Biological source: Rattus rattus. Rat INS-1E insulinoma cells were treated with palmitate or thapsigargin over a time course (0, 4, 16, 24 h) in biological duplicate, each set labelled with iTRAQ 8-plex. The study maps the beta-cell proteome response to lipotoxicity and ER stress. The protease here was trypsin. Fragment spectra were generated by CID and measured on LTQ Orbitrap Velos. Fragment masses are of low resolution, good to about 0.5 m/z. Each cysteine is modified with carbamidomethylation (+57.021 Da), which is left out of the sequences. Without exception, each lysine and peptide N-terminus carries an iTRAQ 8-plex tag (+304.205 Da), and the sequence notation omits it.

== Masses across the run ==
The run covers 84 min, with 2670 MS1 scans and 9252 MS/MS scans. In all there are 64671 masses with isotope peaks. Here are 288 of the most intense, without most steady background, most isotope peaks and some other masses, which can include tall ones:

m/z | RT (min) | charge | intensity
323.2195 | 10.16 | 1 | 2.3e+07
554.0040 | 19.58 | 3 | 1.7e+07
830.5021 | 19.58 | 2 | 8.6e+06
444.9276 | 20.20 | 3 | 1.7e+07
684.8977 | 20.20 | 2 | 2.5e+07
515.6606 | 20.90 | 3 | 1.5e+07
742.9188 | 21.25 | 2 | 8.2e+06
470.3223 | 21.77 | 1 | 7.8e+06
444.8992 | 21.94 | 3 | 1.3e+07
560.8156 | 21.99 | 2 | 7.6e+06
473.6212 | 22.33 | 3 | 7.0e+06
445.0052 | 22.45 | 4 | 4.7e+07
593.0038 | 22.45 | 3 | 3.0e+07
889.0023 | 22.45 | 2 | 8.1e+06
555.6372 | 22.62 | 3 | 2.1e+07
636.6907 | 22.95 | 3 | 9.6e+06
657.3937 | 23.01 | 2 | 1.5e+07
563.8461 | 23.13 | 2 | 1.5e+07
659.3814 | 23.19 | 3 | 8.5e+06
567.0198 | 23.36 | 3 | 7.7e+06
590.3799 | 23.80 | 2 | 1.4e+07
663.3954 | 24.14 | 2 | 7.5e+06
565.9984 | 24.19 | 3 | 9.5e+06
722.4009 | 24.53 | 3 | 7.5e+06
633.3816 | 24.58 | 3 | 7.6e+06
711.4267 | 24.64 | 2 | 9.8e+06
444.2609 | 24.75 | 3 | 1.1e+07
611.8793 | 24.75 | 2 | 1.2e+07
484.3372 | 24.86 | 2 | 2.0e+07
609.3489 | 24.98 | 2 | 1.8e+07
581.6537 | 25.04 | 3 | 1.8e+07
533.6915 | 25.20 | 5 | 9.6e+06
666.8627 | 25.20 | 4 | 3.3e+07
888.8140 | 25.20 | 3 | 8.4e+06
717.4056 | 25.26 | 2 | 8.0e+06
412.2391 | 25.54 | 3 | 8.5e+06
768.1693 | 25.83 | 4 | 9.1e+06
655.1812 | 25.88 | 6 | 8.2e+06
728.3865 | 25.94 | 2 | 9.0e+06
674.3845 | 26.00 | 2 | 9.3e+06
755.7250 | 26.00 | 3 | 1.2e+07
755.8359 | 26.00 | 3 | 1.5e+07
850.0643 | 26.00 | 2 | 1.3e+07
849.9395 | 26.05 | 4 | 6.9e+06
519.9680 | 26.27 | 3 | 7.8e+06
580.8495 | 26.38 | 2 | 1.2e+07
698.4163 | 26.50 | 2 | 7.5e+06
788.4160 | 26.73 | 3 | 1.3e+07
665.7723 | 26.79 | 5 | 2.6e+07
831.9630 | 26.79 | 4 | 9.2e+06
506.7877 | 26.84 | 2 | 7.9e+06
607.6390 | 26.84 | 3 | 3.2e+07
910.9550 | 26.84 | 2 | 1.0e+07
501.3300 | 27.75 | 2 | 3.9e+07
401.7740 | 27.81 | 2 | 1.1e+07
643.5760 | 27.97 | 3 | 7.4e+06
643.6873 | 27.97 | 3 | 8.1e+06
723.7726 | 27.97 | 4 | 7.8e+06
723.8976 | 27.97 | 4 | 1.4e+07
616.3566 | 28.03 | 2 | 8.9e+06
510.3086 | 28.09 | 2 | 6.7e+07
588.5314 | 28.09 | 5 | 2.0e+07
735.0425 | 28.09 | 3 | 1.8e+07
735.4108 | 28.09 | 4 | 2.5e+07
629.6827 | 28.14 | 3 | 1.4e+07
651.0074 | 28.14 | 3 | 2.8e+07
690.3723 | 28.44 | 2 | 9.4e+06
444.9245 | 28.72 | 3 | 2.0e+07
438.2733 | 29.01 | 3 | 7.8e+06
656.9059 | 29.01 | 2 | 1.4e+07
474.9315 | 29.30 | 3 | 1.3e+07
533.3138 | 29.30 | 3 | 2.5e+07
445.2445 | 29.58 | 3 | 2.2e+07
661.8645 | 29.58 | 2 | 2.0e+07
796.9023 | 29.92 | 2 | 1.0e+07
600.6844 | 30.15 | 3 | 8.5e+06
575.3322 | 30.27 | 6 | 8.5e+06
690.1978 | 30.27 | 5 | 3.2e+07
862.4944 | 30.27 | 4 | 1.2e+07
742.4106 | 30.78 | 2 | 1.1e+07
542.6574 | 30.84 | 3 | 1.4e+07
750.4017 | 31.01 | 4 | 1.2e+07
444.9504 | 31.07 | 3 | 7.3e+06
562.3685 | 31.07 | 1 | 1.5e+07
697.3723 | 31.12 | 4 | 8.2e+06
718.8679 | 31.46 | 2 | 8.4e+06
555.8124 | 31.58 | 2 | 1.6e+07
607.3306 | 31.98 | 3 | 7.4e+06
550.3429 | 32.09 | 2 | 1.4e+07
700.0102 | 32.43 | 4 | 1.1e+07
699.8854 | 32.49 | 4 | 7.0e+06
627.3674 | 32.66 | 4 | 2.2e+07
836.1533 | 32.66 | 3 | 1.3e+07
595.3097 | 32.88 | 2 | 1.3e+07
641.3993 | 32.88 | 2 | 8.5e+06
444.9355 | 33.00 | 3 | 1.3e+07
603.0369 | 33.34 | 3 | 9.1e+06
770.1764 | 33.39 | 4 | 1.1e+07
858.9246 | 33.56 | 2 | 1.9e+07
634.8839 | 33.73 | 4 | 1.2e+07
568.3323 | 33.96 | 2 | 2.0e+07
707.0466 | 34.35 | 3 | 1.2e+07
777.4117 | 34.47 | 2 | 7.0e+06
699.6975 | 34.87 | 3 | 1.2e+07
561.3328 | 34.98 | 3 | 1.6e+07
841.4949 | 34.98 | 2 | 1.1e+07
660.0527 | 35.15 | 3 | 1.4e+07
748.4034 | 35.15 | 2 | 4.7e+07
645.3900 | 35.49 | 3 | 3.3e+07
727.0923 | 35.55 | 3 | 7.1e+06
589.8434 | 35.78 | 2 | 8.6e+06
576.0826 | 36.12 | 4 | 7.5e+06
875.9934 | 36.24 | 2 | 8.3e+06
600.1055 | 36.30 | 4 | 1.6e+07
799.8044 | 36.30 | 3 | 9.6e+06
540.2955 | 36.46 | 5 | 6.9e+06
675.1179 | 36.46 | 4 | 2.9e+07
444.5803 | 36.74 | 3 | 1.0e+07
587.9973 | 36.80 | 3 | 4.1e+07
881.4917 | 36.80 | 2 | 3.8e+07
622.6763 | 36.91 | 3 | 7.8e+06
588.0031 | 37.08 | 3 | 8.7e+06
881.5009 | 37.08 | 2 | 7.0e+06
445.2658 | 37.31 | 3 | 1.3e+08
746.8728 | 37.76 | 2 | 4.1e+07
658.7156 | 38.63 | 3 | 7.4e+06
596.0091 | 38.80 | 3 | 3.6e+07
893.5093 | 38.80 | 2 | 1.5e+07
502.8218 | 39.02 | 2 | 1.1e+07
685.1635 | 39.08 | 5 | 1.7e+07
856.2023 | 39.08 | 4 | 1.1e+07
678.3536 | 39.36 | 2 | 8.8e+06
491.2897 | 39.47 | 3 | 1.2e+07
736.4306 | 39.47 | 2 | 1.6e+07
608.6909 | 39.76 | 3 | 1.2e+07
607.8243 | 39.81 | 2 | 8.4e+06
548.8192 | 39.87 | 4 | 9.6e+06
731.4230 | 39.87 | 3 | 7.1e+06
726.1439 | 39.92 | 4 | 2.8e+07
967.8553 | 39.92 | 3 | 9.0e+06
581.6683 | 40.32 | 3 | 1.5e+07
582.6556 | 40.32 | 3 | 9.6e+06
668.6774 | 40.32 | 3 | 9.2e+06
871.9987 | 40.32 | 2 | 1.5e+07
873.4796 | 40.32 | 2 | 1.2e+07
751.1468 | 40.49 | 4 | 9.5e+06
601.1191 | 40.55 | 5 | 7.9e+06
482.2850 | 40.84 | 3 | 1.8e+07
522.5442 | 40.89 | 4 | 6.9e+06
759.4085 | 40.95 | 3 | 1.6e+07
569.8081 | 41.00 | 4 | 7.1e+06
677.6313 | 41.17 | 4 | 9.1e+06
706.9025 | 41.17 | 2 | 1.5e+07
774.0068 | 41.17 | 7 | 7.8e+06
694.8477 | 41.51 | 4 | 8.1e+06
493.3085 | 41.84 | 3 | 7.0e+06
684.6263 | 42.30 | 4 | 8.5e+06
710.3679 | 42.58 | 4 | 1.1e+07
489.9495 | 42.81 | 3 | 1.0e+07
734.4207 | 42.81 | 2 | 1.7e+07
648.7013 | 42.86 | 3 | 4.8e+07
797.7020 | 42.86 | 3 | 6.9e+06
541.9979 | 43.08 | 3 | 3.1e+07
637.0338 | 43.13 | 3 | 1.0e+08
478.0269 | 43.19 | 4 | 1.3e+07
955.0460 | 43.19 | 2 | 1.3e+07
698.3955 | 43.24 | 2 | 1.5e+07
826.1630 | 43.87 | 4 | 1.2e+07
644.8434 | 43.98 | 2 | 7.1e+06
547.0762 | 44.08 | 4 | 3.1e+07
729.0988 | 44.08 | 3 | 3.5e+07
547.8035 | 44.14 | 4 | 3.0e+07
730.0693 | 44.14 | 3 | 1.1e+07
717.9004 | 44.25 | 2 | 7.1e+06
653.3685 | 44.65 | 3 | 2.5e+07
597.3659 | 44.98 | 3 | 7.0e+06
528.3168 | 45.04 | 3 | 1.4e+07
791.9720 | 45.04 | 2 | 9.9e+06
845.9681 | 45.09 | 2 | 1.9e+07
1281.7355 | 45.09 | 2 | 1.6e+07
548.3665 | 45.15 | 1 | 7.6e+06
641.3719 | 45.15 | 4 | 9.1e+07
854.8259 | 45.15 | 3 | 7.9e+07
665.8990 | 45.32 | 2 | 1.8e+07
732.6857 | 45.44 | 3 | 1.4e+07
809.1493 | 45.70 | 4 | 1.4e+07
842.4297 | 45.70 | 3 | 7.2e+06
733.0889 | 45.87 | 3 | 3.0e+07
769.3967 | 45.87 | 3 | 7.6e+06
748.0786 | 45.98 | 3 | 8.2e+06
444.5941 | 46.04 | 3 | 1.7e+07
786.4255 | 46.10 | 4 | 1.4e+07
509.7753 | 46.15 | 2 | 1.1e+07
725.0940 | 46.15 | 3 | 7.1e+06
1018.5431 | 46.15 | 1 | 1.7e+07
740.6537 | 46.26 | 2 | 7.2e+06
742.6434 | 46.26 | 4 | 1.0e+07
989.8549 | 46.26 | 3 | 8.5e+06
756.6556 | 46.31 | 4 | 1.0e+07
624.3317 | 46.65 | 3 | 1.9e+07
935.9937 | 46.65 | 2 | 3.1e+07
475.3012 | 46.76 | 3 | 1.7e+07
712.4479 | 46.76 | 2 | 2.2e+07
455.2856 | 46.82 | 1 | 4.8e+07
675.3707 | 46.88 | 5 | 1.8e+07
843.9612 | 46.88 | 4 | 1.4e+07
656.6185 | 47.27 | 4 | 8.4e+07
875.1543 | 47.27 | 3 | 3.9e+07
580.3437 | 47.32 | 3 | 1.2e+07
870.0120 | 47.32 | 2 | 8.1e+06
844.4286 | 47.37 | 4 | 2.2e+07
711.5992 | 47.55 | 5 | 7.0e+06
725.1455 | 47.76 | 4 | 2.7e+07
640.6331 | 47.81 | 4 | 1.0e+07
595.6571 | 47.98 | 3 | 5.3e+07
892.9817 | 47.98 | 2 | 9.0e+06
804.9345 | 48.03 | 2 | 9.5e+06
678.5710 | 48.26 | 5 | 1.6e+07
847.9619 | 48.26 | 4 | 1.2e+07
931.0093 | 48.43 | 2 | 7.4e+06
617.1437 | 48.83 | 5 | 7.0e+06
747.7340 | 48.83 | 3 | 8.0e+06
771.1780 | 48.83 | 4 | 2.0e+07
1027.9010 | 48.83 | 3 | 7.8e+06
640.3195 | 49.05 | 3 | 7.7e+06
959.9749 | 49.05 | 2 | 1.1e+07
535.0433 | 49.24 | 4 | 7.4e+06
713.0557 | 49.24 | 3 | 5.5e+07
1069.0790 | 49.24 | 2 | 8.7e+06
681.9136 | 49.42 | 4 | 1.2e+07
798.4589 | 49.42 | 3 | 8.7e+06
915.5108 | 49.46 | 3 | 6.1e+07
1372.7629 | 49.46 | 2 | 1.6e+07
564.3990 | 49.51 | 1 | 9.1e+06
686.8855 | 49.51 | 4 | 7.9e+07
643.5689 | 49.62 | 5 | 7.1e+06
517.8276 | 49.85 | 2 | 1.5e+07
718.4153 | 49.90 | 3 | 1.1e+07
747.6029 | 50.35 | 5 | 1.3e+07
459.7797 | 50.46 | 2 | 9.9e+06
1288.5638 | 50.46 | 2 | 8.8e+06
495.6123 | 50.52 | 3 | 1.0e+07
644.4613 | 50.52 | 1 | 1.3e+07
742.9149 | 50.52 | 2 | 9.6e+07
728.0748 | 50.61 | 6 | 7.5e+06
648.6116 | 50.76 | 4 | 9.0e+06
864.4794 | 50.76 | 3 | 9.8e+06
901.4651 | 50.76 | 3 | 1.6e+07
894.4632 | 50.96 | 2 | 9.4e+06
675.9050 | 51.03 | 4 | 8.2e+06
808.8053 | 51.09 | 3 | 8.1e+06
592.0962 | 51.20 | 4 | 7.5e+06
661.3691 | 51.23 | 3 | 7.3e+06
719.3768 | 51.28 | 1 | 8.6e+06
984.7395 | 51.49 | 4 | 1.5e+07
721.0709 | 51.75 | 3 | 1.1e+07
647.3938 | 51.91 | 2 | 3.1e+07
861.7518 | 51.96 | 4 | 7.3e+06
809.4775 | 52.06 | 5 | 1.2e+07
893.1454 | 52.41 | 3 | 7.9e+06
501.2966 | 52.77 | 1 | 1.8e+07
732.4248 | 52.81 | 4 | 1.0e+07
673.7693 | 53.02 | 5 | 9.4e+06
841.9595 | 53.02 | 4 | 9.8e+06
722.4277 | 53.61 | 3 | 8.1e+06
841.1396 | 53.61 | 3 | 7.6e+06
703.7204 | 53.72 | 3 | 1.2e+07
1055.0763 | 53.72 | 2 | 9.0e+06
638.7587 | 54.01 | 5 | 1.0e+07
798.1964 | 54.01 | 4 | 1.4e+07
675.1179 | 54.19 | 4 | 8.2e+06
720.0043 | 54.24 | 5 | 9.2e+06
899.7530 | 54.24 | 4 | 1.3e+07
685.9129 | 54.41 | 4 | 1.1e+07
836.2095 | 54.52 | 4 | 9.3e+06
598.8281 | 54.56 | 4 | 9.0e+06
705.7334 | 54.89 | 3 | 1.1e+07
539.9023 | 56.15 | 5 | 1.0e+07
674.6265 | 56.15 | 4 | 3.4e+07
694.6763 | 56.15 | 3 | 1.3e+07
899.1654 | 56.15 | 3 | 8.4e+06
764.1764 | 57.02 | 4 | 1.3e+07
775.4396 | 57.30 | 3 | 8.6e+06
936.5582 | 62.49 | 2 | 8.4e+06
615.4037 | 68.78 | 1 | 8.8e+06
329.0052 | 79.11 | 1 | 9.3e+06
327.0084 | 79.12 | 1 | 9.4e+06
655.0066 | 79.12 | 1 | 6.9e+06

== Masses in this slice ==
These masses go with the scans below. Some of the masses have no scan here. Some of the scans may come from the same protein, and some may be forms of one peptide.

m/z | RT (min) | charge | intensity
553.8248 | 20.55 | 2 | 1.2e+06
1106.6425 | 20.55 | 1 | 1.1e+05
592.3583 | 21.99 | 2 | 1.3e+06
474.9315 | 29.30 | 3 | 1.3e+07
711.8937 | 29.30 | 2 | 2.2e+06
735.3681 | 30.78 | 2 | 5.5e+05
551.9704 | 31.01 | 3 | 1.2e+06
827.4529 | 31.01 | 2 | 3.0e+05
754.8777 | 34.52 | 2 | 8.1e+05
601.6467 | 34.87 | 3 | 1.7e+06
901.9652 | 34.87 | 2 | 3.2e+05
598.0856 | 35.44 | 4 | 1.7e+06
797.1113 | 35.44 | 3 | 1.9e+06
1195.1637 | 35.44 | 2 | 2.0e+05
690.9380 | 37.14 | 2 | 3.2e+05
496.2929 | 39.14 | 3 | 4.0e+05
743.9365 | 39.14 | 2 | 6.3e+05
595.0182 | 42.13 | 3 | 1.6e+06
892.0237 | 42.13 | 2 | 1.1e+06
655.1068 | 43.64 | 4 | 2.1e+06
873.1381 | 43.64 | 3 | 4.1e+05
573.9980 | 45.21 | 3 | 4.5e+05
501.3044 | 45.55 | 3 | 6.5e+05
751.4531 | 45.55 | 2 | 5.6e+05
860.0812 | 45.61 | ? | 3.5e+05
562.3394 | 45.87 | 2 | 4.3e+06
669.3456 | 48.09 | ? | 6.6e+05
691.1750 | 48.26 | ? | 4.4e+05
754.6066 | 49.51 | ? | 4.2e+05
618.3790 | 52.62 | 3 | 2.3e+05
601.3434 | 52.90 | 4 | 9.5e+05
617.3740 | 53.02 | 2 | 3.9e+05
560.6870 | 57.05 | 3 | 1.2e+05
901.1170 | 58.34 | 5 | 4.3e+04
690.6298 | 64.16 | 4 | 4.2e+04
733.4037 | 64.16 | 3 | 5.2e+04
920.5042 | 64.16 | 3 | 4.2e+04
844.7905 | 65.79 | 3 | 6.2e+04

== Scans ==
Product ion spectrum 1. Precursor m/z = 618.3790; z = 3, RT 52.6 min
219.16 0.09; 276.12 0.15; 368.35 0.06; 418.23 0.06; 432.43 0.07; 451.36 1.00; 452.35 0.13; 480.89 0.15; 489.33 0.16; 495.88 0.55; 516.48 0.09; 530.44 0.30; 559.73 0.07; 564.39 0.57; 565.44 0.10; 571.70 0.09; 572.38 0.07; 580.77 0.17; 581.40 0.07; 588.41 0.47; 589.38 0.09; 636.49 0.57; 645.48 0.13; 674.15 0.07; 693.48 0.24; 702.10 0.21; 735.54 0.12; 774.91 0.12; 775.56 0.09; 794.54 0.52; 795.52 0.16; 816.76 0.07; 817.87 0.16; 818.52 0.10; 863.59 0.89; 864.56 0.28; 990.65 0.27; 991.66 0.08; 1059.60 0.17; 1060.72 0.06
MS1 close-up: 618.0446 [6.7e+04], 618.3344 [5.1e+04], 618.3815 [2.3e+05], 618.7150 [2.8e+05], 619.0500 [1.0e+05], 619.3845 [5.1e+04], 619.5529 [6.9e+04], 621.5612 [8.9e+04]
Likeliest peptide: ALVFQPVTELK
Estimated confidence: 0.99
Annotated peaks:
451.36	y1 +K
564.39	y2 +L
693.48	y3 +E
794.54	y4 +T
990.65	y6 +PV
495.88	y6 2+
559.73	y7 2+ +Q
489.33	b2 +AL
588.41	b3 +V
735.54	b4 +F
368.35	b4 2+
863.59	b5 +Q
432.43	b5 2+
480.89	b6 2+ +P
1059.60	b7 +V
530.44	b7 2+
580.77	b8 2+ +T
645.48	b9 2+ +E
702.10	b10 2+ +L
674.15	y9-H2O 2+
636.49	b9-H2O 2+
452.35	y1 isotope
565.44	y2 isotope
589.38	b3 isotope
795.52	y4 isotope
864.56	b5 isotope
991.66	y6 isotope
1060.72	b7 isotope

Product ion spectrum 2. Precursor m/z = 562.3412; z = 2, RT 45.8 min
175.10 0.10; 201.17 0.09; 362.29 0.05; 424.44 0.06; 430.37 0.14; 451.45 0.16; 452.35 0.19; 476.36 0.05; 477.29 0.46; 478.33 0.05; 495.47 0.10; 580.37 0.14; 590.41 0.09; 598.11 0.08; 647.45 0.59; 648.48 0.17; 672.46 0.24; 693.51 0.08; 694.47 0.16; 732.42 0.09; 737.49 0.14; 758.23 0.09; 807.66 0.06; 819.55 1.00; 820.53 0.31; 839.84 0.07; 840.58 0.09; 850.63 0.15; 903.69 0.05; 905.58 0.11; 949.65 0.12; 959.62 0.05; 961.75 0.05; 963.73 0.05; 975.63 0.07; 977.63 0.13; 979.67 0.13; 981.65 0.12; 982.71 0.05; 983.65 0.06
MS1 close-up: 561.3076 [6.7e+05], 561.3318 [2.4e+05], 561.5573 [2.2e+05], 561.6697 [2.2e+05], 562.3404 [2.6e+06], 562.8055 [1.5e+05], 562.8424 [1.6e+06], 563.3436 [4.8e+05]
Likeliest peptide: GDIFLVR
Estimated confidence: 0.95
Annotated peaks:
175.10	y1 +R
647.45	y5
362.29	b1 +G
477.29	b2 +D
590.41	b3 +I
737.49	b4 +F
850.63	b5 +L
949.65	b6 +V
478.33	b2 isotope
648.48	y5 isotope

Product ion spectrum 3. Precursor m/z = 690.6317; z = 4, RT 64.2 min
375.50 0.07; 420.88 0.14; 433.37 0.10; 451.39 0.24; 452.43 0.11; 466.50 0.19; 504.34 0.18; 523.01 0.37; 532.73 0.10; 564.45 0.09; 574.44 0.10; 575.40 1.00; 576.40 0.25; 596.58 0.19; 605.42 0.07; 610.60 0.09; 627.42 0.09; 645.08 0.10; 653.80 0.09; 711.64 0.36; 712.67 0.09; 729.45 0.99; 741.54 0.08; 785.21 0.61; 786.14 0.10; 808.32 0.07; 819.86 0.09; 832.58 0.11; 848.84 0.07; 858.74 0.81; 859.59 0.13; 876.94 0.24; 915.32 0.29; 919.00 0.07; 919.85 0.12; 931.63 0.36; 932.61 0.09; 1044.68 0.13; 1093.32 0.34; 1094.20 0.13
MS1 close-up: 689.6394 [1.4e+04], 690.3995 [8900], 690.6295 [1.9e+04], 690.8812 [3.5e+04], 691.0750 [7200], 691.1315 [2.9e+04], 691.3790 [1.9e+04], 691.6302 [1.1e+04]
Likeliest peptide: QAAPCVLFFDELDSIAKAR
Estimated confidence: 0.99
Annotated peaks:
375.50	y4 2+
711.64	y10 2+
785.21	y11 2+ +F
858.74	y12 2+ +F
915.32	y13 2+ +L
610.60	y13 3+
1093.32	y16 2+ +PCV
729.45	y16 3+
433.37	b1 +Q
504.34	b2 +A
575.40	b3 +A
832.58	b5 +PC
931.63	b6 +V
596.58	b8 2+ +LF
848.84	b12 2+
645.08	y9-H2O 2+
466.50	b6 2+ or y6-H2O 2+
1044.68	b7 or y15 2+
576.40	b3 isotope
932.61	b6 isotope

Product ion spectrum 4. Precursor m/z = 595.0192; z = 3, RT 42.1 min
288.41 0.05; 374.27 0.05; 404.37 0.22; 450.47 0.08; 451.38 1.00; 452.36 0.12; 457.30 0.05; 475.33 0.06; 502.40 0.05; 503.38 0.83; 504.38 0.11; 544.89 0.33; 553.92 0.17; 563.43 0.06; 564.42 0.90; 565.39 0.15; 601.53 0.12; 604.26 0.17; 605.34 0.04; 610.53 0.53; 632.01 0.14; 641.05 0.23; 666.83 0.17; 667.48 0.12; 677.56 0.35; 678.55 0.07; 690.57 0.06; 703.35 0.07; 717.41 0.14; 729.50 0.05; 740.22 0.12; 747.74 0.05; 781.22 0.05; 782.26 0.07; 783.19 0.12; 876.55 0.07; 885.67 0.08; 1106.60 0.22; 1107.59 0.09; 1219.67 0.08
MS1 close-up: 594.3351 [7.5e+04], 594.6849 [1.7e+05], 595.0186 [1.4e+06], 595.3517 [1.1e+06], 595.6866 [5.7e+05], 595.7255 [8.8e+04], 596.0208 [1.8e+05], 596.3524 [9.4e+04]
Likeliest peptide: VVPEM(ox)TEILK
Estimated confidence: 0.99
Annotated peaks:
451.38	y1 +K
564.42	y2 +L
677.56	y3 +I
641.05	y8 2+
690.57	y9 2+ +V
404.37	b1 +V
503.38	b2 +V
729.50	b4 +PE
876.55	b5 +M(ox)
1106.60	b7 +TE
553.92	b7 2+
1219.67	b8 +I
610.53	b8 2+
666.83	b9 2+ +L
632.01	y8-H2O 2+
544.89	b7-H2O 2+
601.53	b8-H2O 2+
475.33	a2
452.36	y1 isotope
504.38	b2 isotope
565.39	y2 isotope
678.55	y3 isotope
1107.59	b7 isotope

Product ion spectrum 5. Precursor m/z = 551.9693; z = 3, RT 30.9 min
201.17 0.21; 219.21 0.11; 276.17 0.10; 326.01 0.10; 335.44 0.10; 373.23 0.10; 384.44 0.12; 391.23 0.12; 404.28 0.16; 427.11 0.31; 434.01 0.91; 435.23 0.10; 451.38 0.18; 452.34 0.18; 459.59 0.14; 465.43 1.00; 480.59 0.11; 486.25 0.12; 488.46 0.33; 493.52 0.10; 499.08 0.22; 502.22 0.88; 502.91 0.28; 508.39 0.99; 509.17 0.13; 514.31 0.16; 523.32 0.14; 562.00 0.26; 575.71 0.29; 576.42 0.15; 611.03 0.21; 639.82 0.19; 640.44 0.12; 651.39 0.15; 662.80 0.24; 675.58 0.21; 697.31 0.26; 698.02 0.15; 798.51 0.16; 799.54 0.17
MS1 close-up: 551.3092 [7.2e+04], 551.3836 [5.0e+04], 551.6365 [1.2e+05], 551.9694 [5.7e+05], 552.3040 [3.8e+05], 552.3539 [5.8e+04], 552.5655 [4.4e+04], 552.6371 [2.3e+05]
Likeliest peptide: EKHFQDEL
Estimated confidence: 0.98
Annotated peaks:
651.39	y5
611.03	y7 2+ +KH
502.22	b3 2+ +EKH
575.71	b4 2+ +F
384.44	b4 3+
639.82	b5 2+ +Q
427.11	b5 3+
697.31	b6 2+ +D
465.43	b6 3+
508.39	b7 3+ +E
434.01	b2 2+ or b1

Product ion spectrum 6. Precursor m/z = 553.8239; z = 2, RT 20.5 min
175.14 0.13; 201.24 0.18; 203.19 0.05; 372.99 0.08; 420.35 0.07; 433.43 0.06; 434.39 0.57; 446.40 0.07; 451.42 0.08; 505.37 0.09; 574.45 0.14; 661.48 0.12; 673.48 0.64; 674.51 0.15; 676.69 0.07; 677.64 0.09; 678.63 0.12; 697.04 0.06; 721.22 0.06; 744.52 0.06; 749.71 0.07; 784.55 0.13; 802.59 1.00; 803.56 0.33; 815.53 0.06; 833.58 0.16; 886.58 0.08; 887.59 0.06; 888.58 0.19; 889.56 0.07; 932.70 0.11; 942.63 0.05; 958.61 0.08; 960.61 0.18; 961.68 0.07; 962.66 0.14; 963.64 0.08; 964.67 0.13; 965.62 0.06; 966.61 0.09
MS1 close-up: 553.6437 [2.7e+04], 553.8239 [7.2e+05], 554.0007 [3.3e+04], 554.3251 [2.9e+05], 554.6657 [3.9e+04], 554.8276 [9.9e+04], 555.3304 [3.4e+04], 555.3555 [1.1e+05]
Likeliest peptide: EVQTAVR
Estimated confidence: 0.99
Annotated peaks:
175.14	y1 +R
446.40	y4 +TAV
574.45	y5 +Q
673.48	y6 +V
434.39	b1 +E
661.48	b3 +VQ
833.58	b5 +TA
932.70	b6 +V
744.52	b4-H2O
815.53	b5-H2O
505.37	a2
674.51	y6 isotope

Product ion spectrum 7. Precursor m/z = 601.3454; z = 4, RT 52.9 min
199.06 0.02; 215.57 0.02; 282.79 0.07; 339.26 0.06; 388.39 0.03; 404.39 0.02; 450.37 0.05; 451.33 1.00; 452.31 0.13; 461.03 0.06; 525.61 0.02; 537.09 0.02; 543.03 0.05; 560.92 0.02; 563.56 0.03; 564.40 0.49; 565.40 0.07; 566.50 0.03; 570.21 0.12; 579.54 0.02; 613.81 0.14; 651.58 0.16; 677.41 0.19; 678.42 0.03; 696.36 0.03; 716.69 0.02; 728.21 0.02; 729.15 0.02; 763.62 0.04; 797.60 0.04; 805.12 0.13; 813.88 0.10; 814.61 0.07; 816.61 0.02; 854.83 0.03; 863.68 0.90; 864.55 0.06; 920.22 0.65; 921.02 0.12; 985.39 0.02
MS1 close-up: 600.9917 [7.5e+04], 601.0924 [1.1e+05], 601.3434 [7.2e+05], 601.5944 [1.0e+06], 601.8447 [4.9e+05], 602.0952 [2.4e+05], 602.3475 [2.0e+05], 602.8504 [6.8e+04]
Likeliest peptide: M(ox)DELQLFRGDTVLLK
Estimated confidence: 0.99
Annotated peaks:
451.33	y1 +K
564.40	y2 +L
282.79	y2 2+
339.26	y3 2+ +L
797.60	y11 2+
696.36	b3 +M(ox)DE
763.62	b10 2+
813.88	b11 2+ +T
863.68	b12 2+ +V
920.22	b13 2+ +L
805.12	b11-H2O 2+
677.41	y3 or b8 2+
565.40	y2 isotope

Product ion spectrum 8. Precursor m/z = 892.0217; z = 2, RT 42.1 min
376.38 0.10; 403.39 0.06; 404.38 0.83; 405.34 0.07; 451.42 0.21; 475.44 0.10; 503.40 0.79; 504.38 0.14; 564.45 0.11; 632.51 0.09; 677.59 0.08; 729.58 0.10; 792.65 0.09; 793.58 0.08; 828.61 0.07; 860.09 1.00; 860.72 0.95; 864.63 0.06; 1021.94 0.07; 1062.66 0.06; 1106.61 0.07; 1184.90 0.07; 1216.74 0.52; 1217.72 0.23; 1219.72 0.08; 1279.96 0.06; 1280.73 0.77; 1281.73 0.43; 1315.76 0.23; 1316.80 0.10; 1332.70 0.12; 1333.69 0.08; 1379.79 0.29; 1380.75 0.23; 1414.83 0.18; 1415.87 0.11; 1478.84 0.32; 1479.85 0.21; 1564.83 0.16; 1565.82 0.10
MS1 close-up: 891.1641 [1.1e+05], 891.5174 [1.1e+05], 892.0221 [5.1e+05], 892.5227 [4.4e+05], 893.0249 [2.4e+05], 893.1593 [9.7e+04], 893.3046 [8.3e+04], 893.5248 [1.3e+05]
Same neutral mass as scan 4, at another charge and at about the same time. Recurring here: scan 4's b1, b2, b4, b7, b8, y1, y2 and y3.
Likeliest peptide: VVPEM(ox)TEILK
Estimated confidence: 0.99
Annotated peaks:
451.42	y1 +K
564.45	y2 +L
677.59	y3 +I
1280.73	y8
1379.79	y9 +V
404.38	b1 +V
503.40	b2 +V
729.58	b4 +PE
1106.61	b7 +M(ox)TE
1219.72	b8 +I
1332.70	b9 +L
1315.76	b9-NH3
376.38	a1
475.44	a2
405.34	b1 isotope
504.38	b2 isotope
1281.73	y8 isotope
1316.80	b9-NH3 isotope
1333.69	b9 isotope
1380.75	y9 isotope

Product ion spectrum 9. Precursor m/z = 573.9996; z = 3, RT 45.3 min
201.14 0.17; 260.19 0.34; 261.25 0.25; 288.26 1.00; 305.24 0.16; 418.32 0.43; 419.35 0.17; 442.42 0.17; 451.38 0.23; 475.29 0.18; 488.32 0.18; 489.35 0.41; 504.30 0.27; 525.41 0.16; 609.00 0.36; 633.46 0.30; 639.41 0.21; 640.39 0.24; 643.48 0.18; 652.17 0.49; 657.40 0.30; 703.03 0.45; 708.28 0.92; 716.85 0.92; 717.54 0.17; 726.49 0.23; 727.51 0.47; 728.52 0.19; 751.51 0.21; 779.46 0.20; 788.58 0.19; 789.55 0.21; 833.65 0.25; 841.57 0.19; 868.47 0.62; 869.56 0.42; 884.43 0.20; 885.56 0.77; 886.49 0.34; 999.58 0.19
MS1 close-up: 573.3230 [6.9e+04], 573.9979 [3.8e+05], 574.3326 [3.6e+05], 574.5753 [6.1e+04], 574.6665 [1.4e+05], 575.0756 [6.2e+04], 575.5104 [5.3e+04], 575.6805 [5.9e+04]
Likeliest peptide: LAIRESIESEIR
Estimated confidence: 0.98
Annotated peaks:
288.26	y2 +IR
504.30	y4 +SE
633.46	y5 +E
652.17	y11 2+
418.32	b1 +L
489.35	b2 +A
609.00	b8 2+
716.85	b10 2+ +SE
419.35	b1 isotope

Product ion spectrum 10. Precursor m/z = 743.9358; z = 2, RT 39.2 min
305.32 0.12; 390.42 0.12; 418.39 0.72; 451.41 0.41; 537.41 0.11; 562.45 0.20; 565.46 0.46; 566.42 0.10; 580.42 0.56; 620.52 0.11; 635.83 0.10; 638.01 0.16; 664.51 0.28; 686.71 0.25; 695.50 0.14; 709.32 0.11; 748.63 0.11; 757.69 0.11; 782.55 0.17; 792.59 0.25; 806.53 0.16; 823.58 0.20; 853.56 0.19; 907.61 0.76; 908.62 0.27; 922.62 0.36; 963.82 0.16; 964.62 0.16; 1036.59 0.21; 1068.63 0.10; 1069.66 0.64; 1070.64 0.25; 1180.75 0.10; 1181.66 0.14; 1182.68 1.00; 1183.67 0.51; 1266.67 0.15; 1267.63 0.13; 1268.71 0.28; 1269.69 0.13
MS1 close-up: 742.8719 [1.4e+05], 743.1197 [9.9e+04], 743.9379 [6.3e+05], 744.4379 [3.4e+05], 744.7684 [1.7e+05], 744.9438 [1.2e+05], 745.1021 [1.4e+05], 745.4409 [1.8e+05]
Likeliest peptide: LFVQDEK
Estimated confidence: 0.99
Annotated peaks:
451.41	y1 +K
580.42	y2 +E
695.50	y3 +D
823.58	y4 +Q
922.62	y5 +V
1069.66	y6 +F
418.39	b1 +L
565.46	b2 +F
664.51	b3 +V
792.59	b4 +Q
907.61	b5 +D
1036.59	b6 +E
562.45	y2-H2O
806.53	y4-NH3
390.42	a1
537.41	a2
566.42	b2 isotope
908.62	b5 isotope
1070.64	y6 isotope

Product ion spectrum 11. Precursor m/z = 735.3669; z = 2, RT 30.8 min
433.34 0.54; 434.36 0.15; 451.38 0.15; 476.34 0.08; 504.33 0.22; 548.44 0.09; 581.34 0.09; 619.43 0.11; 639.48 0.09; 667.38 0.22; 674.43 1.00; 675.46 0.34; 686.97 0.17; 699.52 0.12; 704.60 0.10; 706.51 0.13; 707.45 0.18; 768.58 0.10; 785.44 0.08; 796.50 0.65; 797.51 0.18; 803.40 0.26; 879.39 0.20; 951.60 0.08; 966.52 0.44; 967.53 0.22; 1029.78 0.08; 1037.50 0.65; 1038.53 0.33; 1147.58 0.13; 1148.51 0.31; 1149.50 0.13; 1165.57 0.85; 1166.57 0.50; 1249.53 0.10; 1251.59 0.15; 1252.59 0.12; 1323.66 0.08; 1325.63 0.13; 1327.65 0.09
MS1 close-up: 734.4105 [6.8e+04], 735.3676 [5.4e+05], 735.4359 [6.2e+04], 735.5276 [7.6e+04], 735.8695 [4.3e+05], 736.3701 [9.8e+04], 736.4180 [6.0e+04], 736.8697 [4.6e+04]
Likeliest peptide: QAYEPCLER
Estimated confidence: 0.99
Annotated peaks:
674.43	y5
803.40	y6 +E
966.52	y7 +Y
1037.50	y8 +A
433.34	b1 +Q
504.33	b2 +A
667.38	b3 +Y
796.50	b4 +E
785.44	y6-H2O
1148.51	b7-H2O
476.34	a2
639.48	a3
434.36	b1 isotope
675.46	y5 isotope
797.51	b4 isotope
967.53	y7 isotope
1038.53	y8 isotope
1149.50	b7-H2O isotope

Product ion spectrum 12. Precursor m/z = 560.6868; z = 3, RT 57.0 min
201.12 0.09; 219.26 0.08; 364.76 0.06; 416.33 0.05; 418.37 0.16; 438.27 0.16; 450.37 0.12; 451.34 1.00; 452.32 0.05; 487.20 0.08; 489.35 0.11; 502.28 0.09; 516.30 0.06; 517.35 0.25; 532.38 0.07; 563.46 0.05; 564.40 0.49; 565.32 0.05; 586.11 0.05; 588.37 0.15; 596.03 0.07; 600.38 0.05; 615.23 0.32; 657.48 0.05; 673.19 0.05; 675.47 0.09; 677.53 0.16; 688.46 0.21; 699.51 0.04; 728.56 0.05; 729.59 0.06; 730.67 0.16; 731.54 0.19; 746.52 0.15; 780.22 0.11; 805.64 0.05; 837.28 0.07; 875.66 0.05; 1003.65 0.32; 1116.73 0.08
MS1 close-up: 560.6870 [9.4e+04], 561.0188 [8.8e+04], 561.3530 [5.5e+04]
Likeliest peptide: LVASAEQLLK
Estimated confidence: 0.99
Annotated peaks:
451.34	y1 +K
564.40	y2 +L
677.53	y3 +L
805.64	y4 +Q
418.37	b1 +L
517.35	b2 +V
588.37	b3 +A
675.47	b4 +S
746.52	b5 +A
875.66	b6 +E
438.27	b6 2+
1003.65	b7 +Q
502.28	b7 2+
1116.73	b8 +L
615.23	b9 2+ +L
657.48	b4-H2O
728.56	b5-H2O
364.76	b5-H2O 2+
489.35	a2
452.32	y1 isotope
565.32	y2 isotope

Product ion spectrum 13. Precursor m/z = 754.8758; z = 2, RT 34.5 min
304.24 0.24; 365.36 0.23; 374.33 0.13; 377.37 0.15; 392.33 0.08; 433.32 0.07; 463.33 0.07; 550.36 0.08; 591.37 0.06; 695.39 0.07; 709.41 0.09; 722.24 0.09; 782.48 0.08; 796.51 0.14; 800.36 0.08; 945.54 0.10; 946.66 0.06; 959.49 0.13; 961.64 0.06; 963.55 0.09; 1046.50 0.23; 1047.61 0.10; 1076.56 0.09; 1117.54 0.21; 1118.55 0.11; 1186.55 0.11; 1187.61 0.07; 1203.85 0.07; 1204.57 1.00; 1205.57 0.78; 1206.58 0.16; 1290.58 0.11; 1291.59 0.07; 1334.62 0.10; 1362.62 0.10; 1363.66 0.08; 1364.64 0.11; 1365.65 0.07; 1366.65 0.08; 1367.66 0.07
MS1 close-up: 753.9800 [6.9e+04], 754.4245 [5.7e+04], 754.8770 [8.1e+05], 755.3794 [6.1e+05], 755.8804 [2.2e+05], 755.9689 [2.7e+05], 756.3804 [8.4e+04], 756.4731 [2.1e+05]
Likeliest peptide: SASYSYLEER
Estimated confidence: 0.99
Annotated peaks:
304.24	y2 +ER
433.32	y3 +E
709.41	y5 +YL
796.51	y6 +S
959.49	y7 +Y
1046.50	y8 +S
1117.54	y9 +A
392.33	b1 +S
463.33	b2 +A
550.36	b3 +S
800.36	b5 +YS
963.55	b6 +Y
1076.56	b7 +L
1334.62	b9 +EE
695.39	b4-H2O
782.48	b5-H2O
945.54	b6-H2O
946.66	b6-H2O isotope
1047.61	y8 isotope
1118.55	y9 isotope

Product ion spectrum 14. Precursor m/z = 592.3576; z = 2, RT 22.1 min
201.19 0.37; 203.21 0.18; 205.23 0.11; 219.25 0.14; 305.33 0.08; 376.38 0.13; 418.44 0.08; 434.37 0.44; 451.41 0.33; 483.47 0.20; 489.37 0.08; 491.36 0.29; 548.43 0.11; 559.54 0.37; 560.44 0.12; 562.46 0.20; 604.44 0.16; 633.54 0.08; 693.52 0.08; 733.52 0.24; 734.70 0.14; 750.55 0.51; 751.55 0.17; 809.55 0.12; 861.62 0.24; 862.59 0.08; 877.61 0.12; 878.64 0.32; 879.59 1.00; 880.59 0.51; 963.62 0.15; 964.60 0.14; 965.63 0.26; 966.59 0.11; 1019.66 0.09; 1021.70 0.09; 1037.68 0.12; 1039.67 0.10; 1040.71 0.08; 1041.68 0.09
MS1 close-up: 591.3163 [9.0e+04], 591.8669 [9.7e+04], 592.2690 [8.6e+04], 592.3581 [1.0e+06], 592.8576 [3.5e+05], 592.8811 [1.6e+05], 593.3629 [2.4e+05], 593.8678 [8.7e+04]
Likeliest peptide: no reliable match

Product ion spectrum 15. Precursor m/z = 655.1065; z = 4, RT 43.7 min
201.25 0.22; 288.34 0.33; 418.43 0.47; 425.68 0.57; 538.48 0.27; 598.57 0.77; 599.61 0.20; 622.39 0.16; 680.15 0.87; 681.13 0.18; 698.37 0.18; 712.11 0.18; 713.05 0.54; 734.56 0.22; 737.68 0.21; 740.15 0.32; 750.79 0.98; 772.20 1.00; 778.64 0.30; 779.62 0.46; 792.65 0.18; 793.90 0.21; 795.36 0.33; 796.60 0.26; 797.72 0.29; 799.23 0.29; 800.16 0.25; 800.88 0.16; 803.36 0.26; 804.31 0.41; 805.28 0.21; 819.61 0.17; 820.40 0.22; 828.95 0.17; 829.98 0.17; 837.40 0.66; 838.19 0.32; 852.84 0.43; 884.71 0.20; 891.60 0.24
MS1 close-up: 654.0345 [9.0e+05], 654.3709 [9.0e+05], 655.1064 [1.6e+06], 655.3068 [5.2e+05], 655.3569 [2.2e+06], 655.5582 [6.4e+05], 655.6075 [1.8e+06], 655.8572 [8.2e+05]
Likeliest peptide: LKTEDSLM(ox)PEEEFLRR
Estimated confidence: 0.90
Annotated peaks:
538.48	y8 2+
712.11	y11 2+ +SLM(ox)
884.71	y14 2+ +TED
418.43	b1 +L
598.57	b5 2+
698.37	b7 2+ +SL
772.20	b8 2+ +M(ox)
820.40	b9 2+ +P
425.68	b2 2+ or y6 2+

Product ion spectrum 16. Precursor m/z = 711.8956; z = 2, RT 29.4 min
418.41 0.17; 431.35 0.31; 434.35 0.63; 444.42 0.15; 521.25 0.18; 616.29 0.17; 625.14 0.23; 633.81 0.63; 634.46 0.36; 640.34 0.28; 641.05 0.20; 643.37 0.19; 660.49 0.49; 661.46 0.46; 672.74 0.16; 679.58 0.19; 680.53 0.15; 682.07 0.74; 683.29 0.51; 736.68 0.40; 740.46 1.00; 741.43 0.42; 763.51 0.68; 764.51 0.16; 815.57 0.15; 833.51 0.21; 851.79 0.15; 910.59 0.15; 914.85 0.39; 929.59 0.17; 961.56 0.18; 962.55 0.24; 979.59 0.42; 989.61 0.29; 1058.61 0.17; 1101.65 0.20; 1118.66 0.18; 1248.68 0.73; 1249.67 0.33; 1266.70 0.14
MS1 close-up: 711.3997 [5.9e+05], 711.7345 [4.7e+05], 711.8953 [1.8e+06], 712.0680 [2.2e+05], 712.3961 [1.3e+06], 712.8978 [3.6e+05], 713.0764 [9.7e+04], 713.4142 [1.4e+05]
Likeliest peptide: ESIESEIRR
Estimated confidence: 0.98
Annotated peaks:
444.42	y3 +IRR
660.49	y5 +SE
989.61	y8 +SIE
434.35	b1 +E
521.25	b2 +S
634.46	b3 +I
763.51	b4 +E
979.59	b6 +SE
1248.68	b8 +IR
625.14	b8 2+
643.37	y5-NH3
961.56	b6-H2O
764.51	b4 isotope
1249.67	b8 isotope

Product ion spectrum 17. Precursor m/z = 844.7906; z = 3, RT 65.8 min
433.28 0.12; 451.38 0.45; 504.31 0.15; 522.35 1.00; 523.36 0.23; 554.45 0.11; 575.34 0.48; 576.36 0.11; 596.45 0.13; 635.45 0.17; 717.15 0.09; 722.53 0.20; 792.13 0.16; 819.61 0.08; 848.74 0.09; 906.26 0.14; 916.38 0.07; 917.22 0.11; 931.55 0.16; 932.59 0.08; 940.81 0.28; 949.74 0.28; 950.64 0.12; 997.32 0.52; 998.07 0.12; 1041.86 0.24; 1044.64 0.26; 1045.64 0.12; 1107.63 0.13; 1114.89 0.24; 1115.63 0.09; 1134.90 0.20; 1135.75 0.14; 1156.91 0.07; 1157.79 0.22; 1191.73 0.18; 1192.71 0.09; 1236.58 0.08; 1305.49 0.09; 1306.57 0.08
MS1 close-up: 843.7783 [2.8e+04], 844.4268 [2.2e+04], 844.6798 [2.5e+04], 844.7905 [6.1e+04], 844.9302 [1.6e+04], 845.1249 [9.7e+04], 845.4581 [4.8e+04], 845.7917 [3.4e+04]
Compared with scan 3, this peptide measures about 227.15 Da lighter. Shared peaks include that scan's b1, b2, b3, b6, b8 2+ and b12 2+.
Likeliest peptide: QAAPCVLFFDELDSIAK
Estimated confidence: 0.99
Annotated peaks:
451.38	y1 +K
522.35	y2 +A
635.45	y3 +I
722.53	y4 +S
950.64	y6 +LD
433.28	b1 +Q
504.31	b2 +A
575.34	b3 +A
931.55	b6 +PCV
1044.64	b7 +L
1191.73	b8 +F
596.45	b8 2+
792.13	b11 2+ +FDE
848.74	b12 2+ +L
906.26	b13 2+ +D
949.74	b14 2+ +S
819.61	y5-H2O
997.32	b15-H2O 2+
1041.86	b16 2+ or y16-H2O 2+
523.36	y2 isotope
576.36	b3 isotope
1045.64	b7 isotope
1192.71	b8 isotope

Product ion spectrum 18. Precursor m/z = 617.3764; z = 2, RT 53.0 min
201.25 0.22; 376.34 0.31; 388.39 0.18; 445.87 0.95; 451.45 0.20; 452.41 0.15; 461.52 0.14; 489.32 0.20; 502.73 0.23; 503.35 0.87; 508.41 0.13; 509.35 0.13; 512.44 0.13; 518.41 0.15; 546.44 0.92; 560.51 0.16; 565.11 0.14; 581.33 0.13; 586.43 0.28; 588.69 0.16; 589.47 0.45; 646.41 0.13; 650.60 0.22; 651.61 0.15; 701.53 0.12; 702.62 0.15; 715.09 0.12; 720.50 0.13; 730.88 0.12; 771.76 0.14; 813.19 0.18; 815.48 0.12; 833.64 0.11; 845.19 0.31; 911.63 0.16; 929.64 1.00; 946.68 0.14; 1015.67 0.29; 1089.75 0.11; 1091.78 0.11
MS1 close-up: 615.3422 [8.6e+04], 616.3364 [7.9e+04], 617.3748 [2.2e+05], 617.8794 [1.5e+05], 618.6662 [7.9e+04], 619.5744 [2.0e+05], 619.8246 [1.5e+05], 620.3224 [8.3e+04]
Likeliest peptide: unidentified

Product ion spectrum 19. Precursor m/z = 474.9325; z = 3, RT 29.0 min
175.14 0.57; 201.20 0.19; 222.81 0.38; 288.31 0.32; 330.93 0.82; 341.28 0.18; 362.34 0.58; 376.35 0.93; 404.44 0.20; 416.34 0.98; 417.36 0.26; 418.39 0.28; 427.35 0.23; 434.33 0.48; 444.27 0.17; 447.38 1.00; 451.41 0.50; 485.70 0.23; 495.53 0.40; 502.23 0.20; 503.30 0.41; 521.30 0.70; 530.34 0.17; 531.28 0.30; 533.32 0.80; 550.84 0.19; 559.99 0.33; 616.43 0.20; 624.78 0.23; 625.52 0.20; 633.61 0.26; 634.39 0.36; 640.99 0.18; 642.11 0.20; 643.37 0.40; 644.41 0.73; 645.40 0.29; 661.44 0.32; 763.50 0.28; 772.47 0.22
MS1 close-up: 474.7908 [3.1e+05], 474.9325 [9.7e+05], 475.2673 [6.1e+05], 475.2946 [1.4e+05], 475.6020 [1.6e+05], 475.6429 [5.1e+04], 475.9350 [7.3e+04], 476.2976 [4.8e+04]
Same neutral mass as scan 16, at another charge and at about the same time. Shared peaks include scan 16's b1, b2, b3, b4, b8 2+ and y3.
Likeliest peptide: ESIESEIRR
Estimated confidence: 0.99
Annotated peaks:
175.14	y1 +R
444.27	y3 +IR
222.81	y3 2+
330.93	y5 2+ +SE
495.53	y8 2+ +SIE
434.33	b1 +E
521.30	b2 +S
634.39	b3 +I
763.50	b4 +E
624.78	b8 2+
427.35	y3-NH3
503.30	b2-H2O

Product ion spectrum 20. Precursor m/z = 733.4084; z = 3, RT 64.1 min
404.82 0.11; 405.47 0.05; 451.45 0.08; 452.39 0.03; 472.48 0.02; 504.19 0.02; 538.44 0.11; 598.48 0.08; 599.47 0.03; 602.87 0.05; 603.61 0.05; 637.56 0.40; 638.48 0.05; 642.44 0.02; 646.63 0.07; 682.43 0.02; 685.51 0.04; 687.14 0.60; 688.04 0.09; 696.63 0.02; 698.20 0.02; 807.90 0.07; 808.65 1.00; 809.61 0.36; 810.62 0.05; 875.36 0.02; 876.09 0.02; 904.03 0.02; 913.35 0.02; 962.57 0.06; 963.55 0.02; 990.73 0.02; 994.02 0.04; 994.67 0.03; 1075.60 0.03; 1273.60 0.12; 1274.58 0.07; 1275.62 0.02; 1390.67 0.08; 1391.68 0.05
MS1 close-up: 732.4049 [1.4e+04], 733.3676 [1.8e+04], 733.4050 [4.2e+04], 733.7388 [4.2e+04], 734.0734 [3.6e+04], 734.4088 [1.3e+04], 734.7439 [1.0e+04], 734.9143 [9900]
Likeliest peptide: M(ox)FESFIESVPLFK
Estimated confidence: 0.99
Annotated peaks:
451.45	y1 +K
598.48	y2 +F
808.65	y4 +PL
404.82	y4 2+
994.67	y6 +SV
962.57	b5
1075.60	b6 +I
538.44	b6 2+
602.87	b7 2+ +E
646.63	b8 2+ +S
1390.67	b9 +V
1273.60	b8-H2O
637.56	b8-H2O 2+
687.14	b9-H2O 2+
809.61	y4 isotope
963.55	b5 isotope
1274.58	b8-H2O isotope
1391.68	b9 isotope

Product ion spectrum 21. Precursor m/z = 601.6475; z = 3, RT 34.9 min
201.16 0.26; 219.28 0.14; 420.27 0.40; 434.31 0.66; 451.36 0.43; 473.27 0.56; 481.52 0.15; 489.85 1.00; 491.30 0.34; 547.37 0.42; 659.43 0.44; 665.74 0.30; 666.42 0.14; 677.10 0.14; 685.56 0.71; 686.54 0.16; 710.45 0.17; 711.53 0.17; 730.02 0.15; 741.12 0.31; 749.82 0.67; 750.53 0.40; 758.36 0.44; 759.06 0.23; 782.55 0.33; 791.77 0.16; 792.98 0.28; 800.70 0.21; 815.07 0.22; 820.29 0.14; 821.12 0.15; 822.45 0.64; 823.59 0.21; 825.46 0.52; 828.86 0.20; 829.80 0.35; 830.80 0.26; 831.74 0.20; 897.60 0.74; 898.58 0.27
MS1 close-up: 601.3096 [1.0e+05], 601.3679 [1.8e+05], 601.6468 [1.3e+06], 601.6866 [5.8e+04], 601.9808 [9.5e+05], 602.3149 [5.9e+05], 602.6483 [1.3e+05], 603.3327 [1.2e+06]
Likeliest peptide: ELYDRYGEQGLR
Estimated confidence: 0.99
Annotated peaks:
473.27	y4
659.43	y6 +GE
822.45	y7 +Y
489.85	y8 2+ +R
685.56	y11 2+ +LYD
434.31	b1 +E
710.45	b3 +LY
825.46	b4 +D
491.30	b5 2+ +R
665.74	b8 2+ +YGE
730.02	b9 2+ +Q
758.36	b10 2+ +G
815.07	b11 2+ +L
547.37	b2 or y9 2+
823.59	y7 isotope

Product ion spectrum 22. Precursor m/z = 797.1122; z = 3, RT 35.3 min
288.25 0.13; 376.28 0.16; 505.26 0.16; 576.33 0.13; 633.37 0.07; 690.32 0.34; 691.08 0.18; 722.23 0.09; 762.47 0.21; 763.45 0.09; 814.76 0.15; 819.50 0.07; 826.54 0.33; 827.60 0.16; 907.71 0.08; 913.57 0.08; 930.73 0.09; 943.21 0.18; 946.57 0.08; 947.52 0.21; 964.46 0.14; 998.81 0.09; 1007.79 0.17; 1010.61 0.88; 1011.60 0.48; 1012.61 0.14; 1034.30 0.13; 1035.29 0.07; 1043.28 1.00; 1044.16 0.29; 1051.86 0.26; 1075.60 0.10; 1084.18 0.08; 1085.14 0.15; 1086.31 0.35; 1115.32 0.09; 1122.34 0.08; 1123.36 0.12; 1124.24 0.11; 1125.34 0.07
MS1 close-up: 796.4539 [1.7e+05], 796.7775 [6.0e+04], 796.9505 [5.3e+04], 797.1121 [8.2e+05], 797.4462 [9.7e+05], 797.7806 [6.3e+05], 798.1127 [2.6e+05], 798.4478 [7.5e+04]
Likeliest peptide: AEAGEGQKPSPAQLELR
Estimated confidence: 0.99
Annotated peaks:
288.25	y2 +LR
826.54	y7
913.57	y8 +S
1010.61	y9 +P
722.23	y10 2+ +K
814.76	y12 2+ +GQ
907.71	y14 2+ +GE
943.21	y15 2+ +A
1007.79	y16 2+ +E
376.28	b1 +A
505.26	b2 +E
576.33	b3 +A
633.37	b4 +G
762.47	b5 +E
819.50	b6 +G
947.52	b7 +Q
690.32	b8 2+ +K
930.73	b13 2+
1051.86	b15 2+ +LE
998.81	y16-H2O 2+
763.45	b5 isotope
827.60	y7 isotope
1011.60	y9 isotope

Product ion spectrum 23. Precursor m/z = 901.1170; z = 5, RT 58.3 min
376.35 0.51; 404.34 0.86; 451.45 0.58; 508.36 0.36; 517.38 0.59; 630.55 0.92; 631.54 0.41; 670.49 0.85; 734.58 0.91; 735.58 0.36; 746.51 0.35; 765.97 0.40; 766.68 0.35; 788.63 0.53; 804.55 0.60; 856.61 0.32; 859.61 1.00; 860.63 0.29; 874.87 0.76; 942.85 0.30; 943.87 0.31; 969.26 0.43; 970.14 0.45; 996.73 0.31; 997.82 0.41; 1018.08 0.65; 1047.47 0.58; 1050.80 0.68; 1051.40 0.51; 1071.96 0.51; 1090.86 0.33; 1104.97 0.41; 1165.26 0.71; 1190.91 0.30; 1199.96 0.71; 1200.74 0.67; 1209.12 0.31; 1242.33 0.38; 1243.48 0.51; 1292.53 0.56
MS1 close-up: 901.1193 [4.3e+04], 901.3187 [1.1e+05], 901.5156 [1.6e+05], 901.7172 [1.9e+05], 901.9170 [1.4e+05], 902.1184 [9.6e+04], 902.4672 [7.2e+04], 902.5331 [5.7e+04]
Likeliest peptide: unknown

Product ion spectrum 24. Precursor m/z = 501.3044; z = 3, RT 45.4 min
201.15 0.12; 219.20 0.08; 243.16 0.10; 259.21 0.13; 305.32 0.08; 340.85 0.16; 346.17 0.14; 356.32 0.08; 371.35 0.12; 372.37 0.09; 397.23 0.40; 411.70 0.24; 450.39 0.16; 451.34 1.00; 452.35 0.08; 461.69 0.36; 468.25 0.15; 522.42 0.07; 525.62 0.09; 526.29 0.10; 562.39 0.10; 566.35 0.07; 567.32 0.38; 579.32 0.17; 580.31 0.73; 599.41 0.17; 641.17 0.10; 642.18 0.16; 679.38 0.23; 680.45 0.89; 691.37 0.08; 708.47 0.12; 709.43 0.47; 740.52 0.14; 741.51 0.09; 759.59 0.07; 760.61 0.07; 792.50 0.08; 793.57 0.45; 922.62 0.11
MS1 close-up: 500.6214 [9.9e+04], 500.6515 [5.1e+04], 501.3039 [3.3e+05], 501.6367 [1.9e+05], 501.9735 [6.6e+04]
Likeliest peptide: YVLLEEK
Estimated confidence: 0.99
Annotated peaks:
451.34	y1 +K
580.31	y2 +E
709.43	y3 +E
411.70	y4 2+ +L
468.25	b1 +Y
567.32	b2 +V
680.45	b3 +L
340.85	b3 2+
793.57	b4 +L
397.23	b4 2+
922.62	b5 +E
461.69	b5 2+
526.29	b6 2+ +E
562.39	y2-H2O
691.37	y3-H2O
452.35	y1 isotope

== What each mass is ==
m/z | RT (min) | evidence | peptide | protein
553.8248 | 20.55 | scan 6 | EVQTAVR | a variant or close relative of Histone H2B type 1 (Q00715)
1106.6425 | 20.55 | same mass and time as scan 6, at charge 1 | EVQTAVR | a variant or close relative of Histone H2B type 1 (Q00715)
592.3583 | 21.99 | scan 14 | not assigned | -
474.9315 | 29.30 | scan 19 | ESIESEIRR | Vcp
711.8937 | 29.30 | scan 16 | ESIESEIRR | Vcp
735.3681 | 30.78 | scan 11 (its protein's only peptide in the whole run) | QAYEPCLER | Myo1b (rests on one peptide)
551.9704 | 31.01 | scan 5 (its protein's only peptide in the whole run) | EKHFQDEL | Txndc12 (rests on one peptide)
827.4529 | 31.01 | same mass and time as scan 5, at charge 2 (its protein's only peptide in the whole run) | EKHFQDEL | Txndc12 (rests on one peptide)
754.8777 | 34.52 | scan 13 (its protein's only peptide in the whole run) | SASYSYLEER | Ppp1r12a (rests on one peptide)
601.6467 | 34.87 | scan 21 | ELYDRYGEQGLR | Dnaja2
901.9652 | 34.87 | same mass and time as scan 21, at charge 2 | ELYDRYGEQGLR | Dnaja2
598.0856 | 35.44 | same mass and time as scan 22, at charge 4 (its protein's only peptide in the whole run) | AEAGEGQKPSPAQLELR | Pdxk (rests on one peptide)
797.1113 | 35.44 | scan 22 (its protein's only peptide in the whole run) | AEAGEGQKPSPAQLELR | Pdxk (rests on one peptide)
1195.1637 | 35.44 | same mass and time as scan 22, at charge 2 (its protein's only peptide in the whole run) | AEAGEGQKPSPAQLELR | Pdxk (rests on one peptide)
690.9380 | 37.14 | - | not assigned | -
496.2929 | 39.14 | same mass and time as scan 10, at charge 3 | LFVQDEK | Dpp3
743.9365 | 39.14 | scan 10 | LFVQDEK | Dpp3
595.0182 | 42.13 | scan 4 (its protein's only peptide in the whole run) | VVPEM(ox)TEILK | Etfa (rests on one peptide)
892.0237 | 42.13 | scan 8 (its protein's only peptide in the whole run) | VVPEM(ox)TEILK | Etfa (rests on one peptide)
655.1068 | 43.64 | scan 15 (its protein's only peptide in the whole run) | LKTEDSLM(ox)PEEEFLRR | Sf3a1 (rests on one peptide)
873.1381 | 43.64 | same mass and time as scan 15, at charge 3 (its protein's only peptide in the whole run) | LKTEDSLM(ox)PEEEFLRR | Sf3a1 (rests on one peptide)
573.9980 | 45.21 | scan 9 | LAIRESIESEIR | Vcp
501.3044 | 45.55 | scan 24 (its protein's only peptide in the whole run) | YVLLEEK | Lrpap1 (rests on one peptide)
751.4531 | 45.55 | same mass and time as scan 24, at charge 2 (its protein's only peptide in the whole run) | YVLLEEK | Lrpap1 (rests on one peptide)
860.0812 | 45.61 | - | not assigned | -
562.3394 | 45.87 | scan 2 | GDIFLVR | Vcp
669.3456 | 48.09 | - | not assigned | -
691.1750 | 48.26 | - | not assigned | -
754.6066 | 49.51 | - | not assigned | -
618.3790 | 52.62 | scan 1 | ALVFQPVTELK | Pfkm
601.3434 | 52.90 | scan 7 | M(ox)DELQLFRGDTVLLK | Vcp
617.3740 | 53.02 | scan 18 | not assigned | -
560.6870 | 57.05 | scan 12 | LVASAEQLLK | Dpp3
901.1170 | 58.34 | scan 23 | not assigned | -
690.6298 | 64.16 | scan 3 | QAAPCVLFFDELDSIAKAR | Vcp
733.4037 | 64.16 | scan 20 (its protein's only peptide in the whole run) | M(ox)FESFIESVPLFK | Prkar2a (rests on one peptide)
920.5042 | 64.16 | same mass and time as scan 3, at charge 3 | QAAPCVLFFDELDSIAKAR | Vcp
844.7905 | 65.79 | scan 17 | QAAPCVLFFDELDSIAK | Vcp

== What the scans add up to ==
- Scans 2, 3, 7, 9, 16, 17 and 19: 6 peptides of Transitional endoplasmic reticulum ATPase (Vcp, P46462, Rattus norvegicus). These scans cover residues 46-60, 149-155, 568-586 and 697-709 of its 806 residues.
- Scans 10 and 12: 2 peptides of Dipeptidyl peptidase 3 (Dpp3, O55096, Rattus norvegicus). These scans cover residues 346-355 and 460-466 of its 738 residues.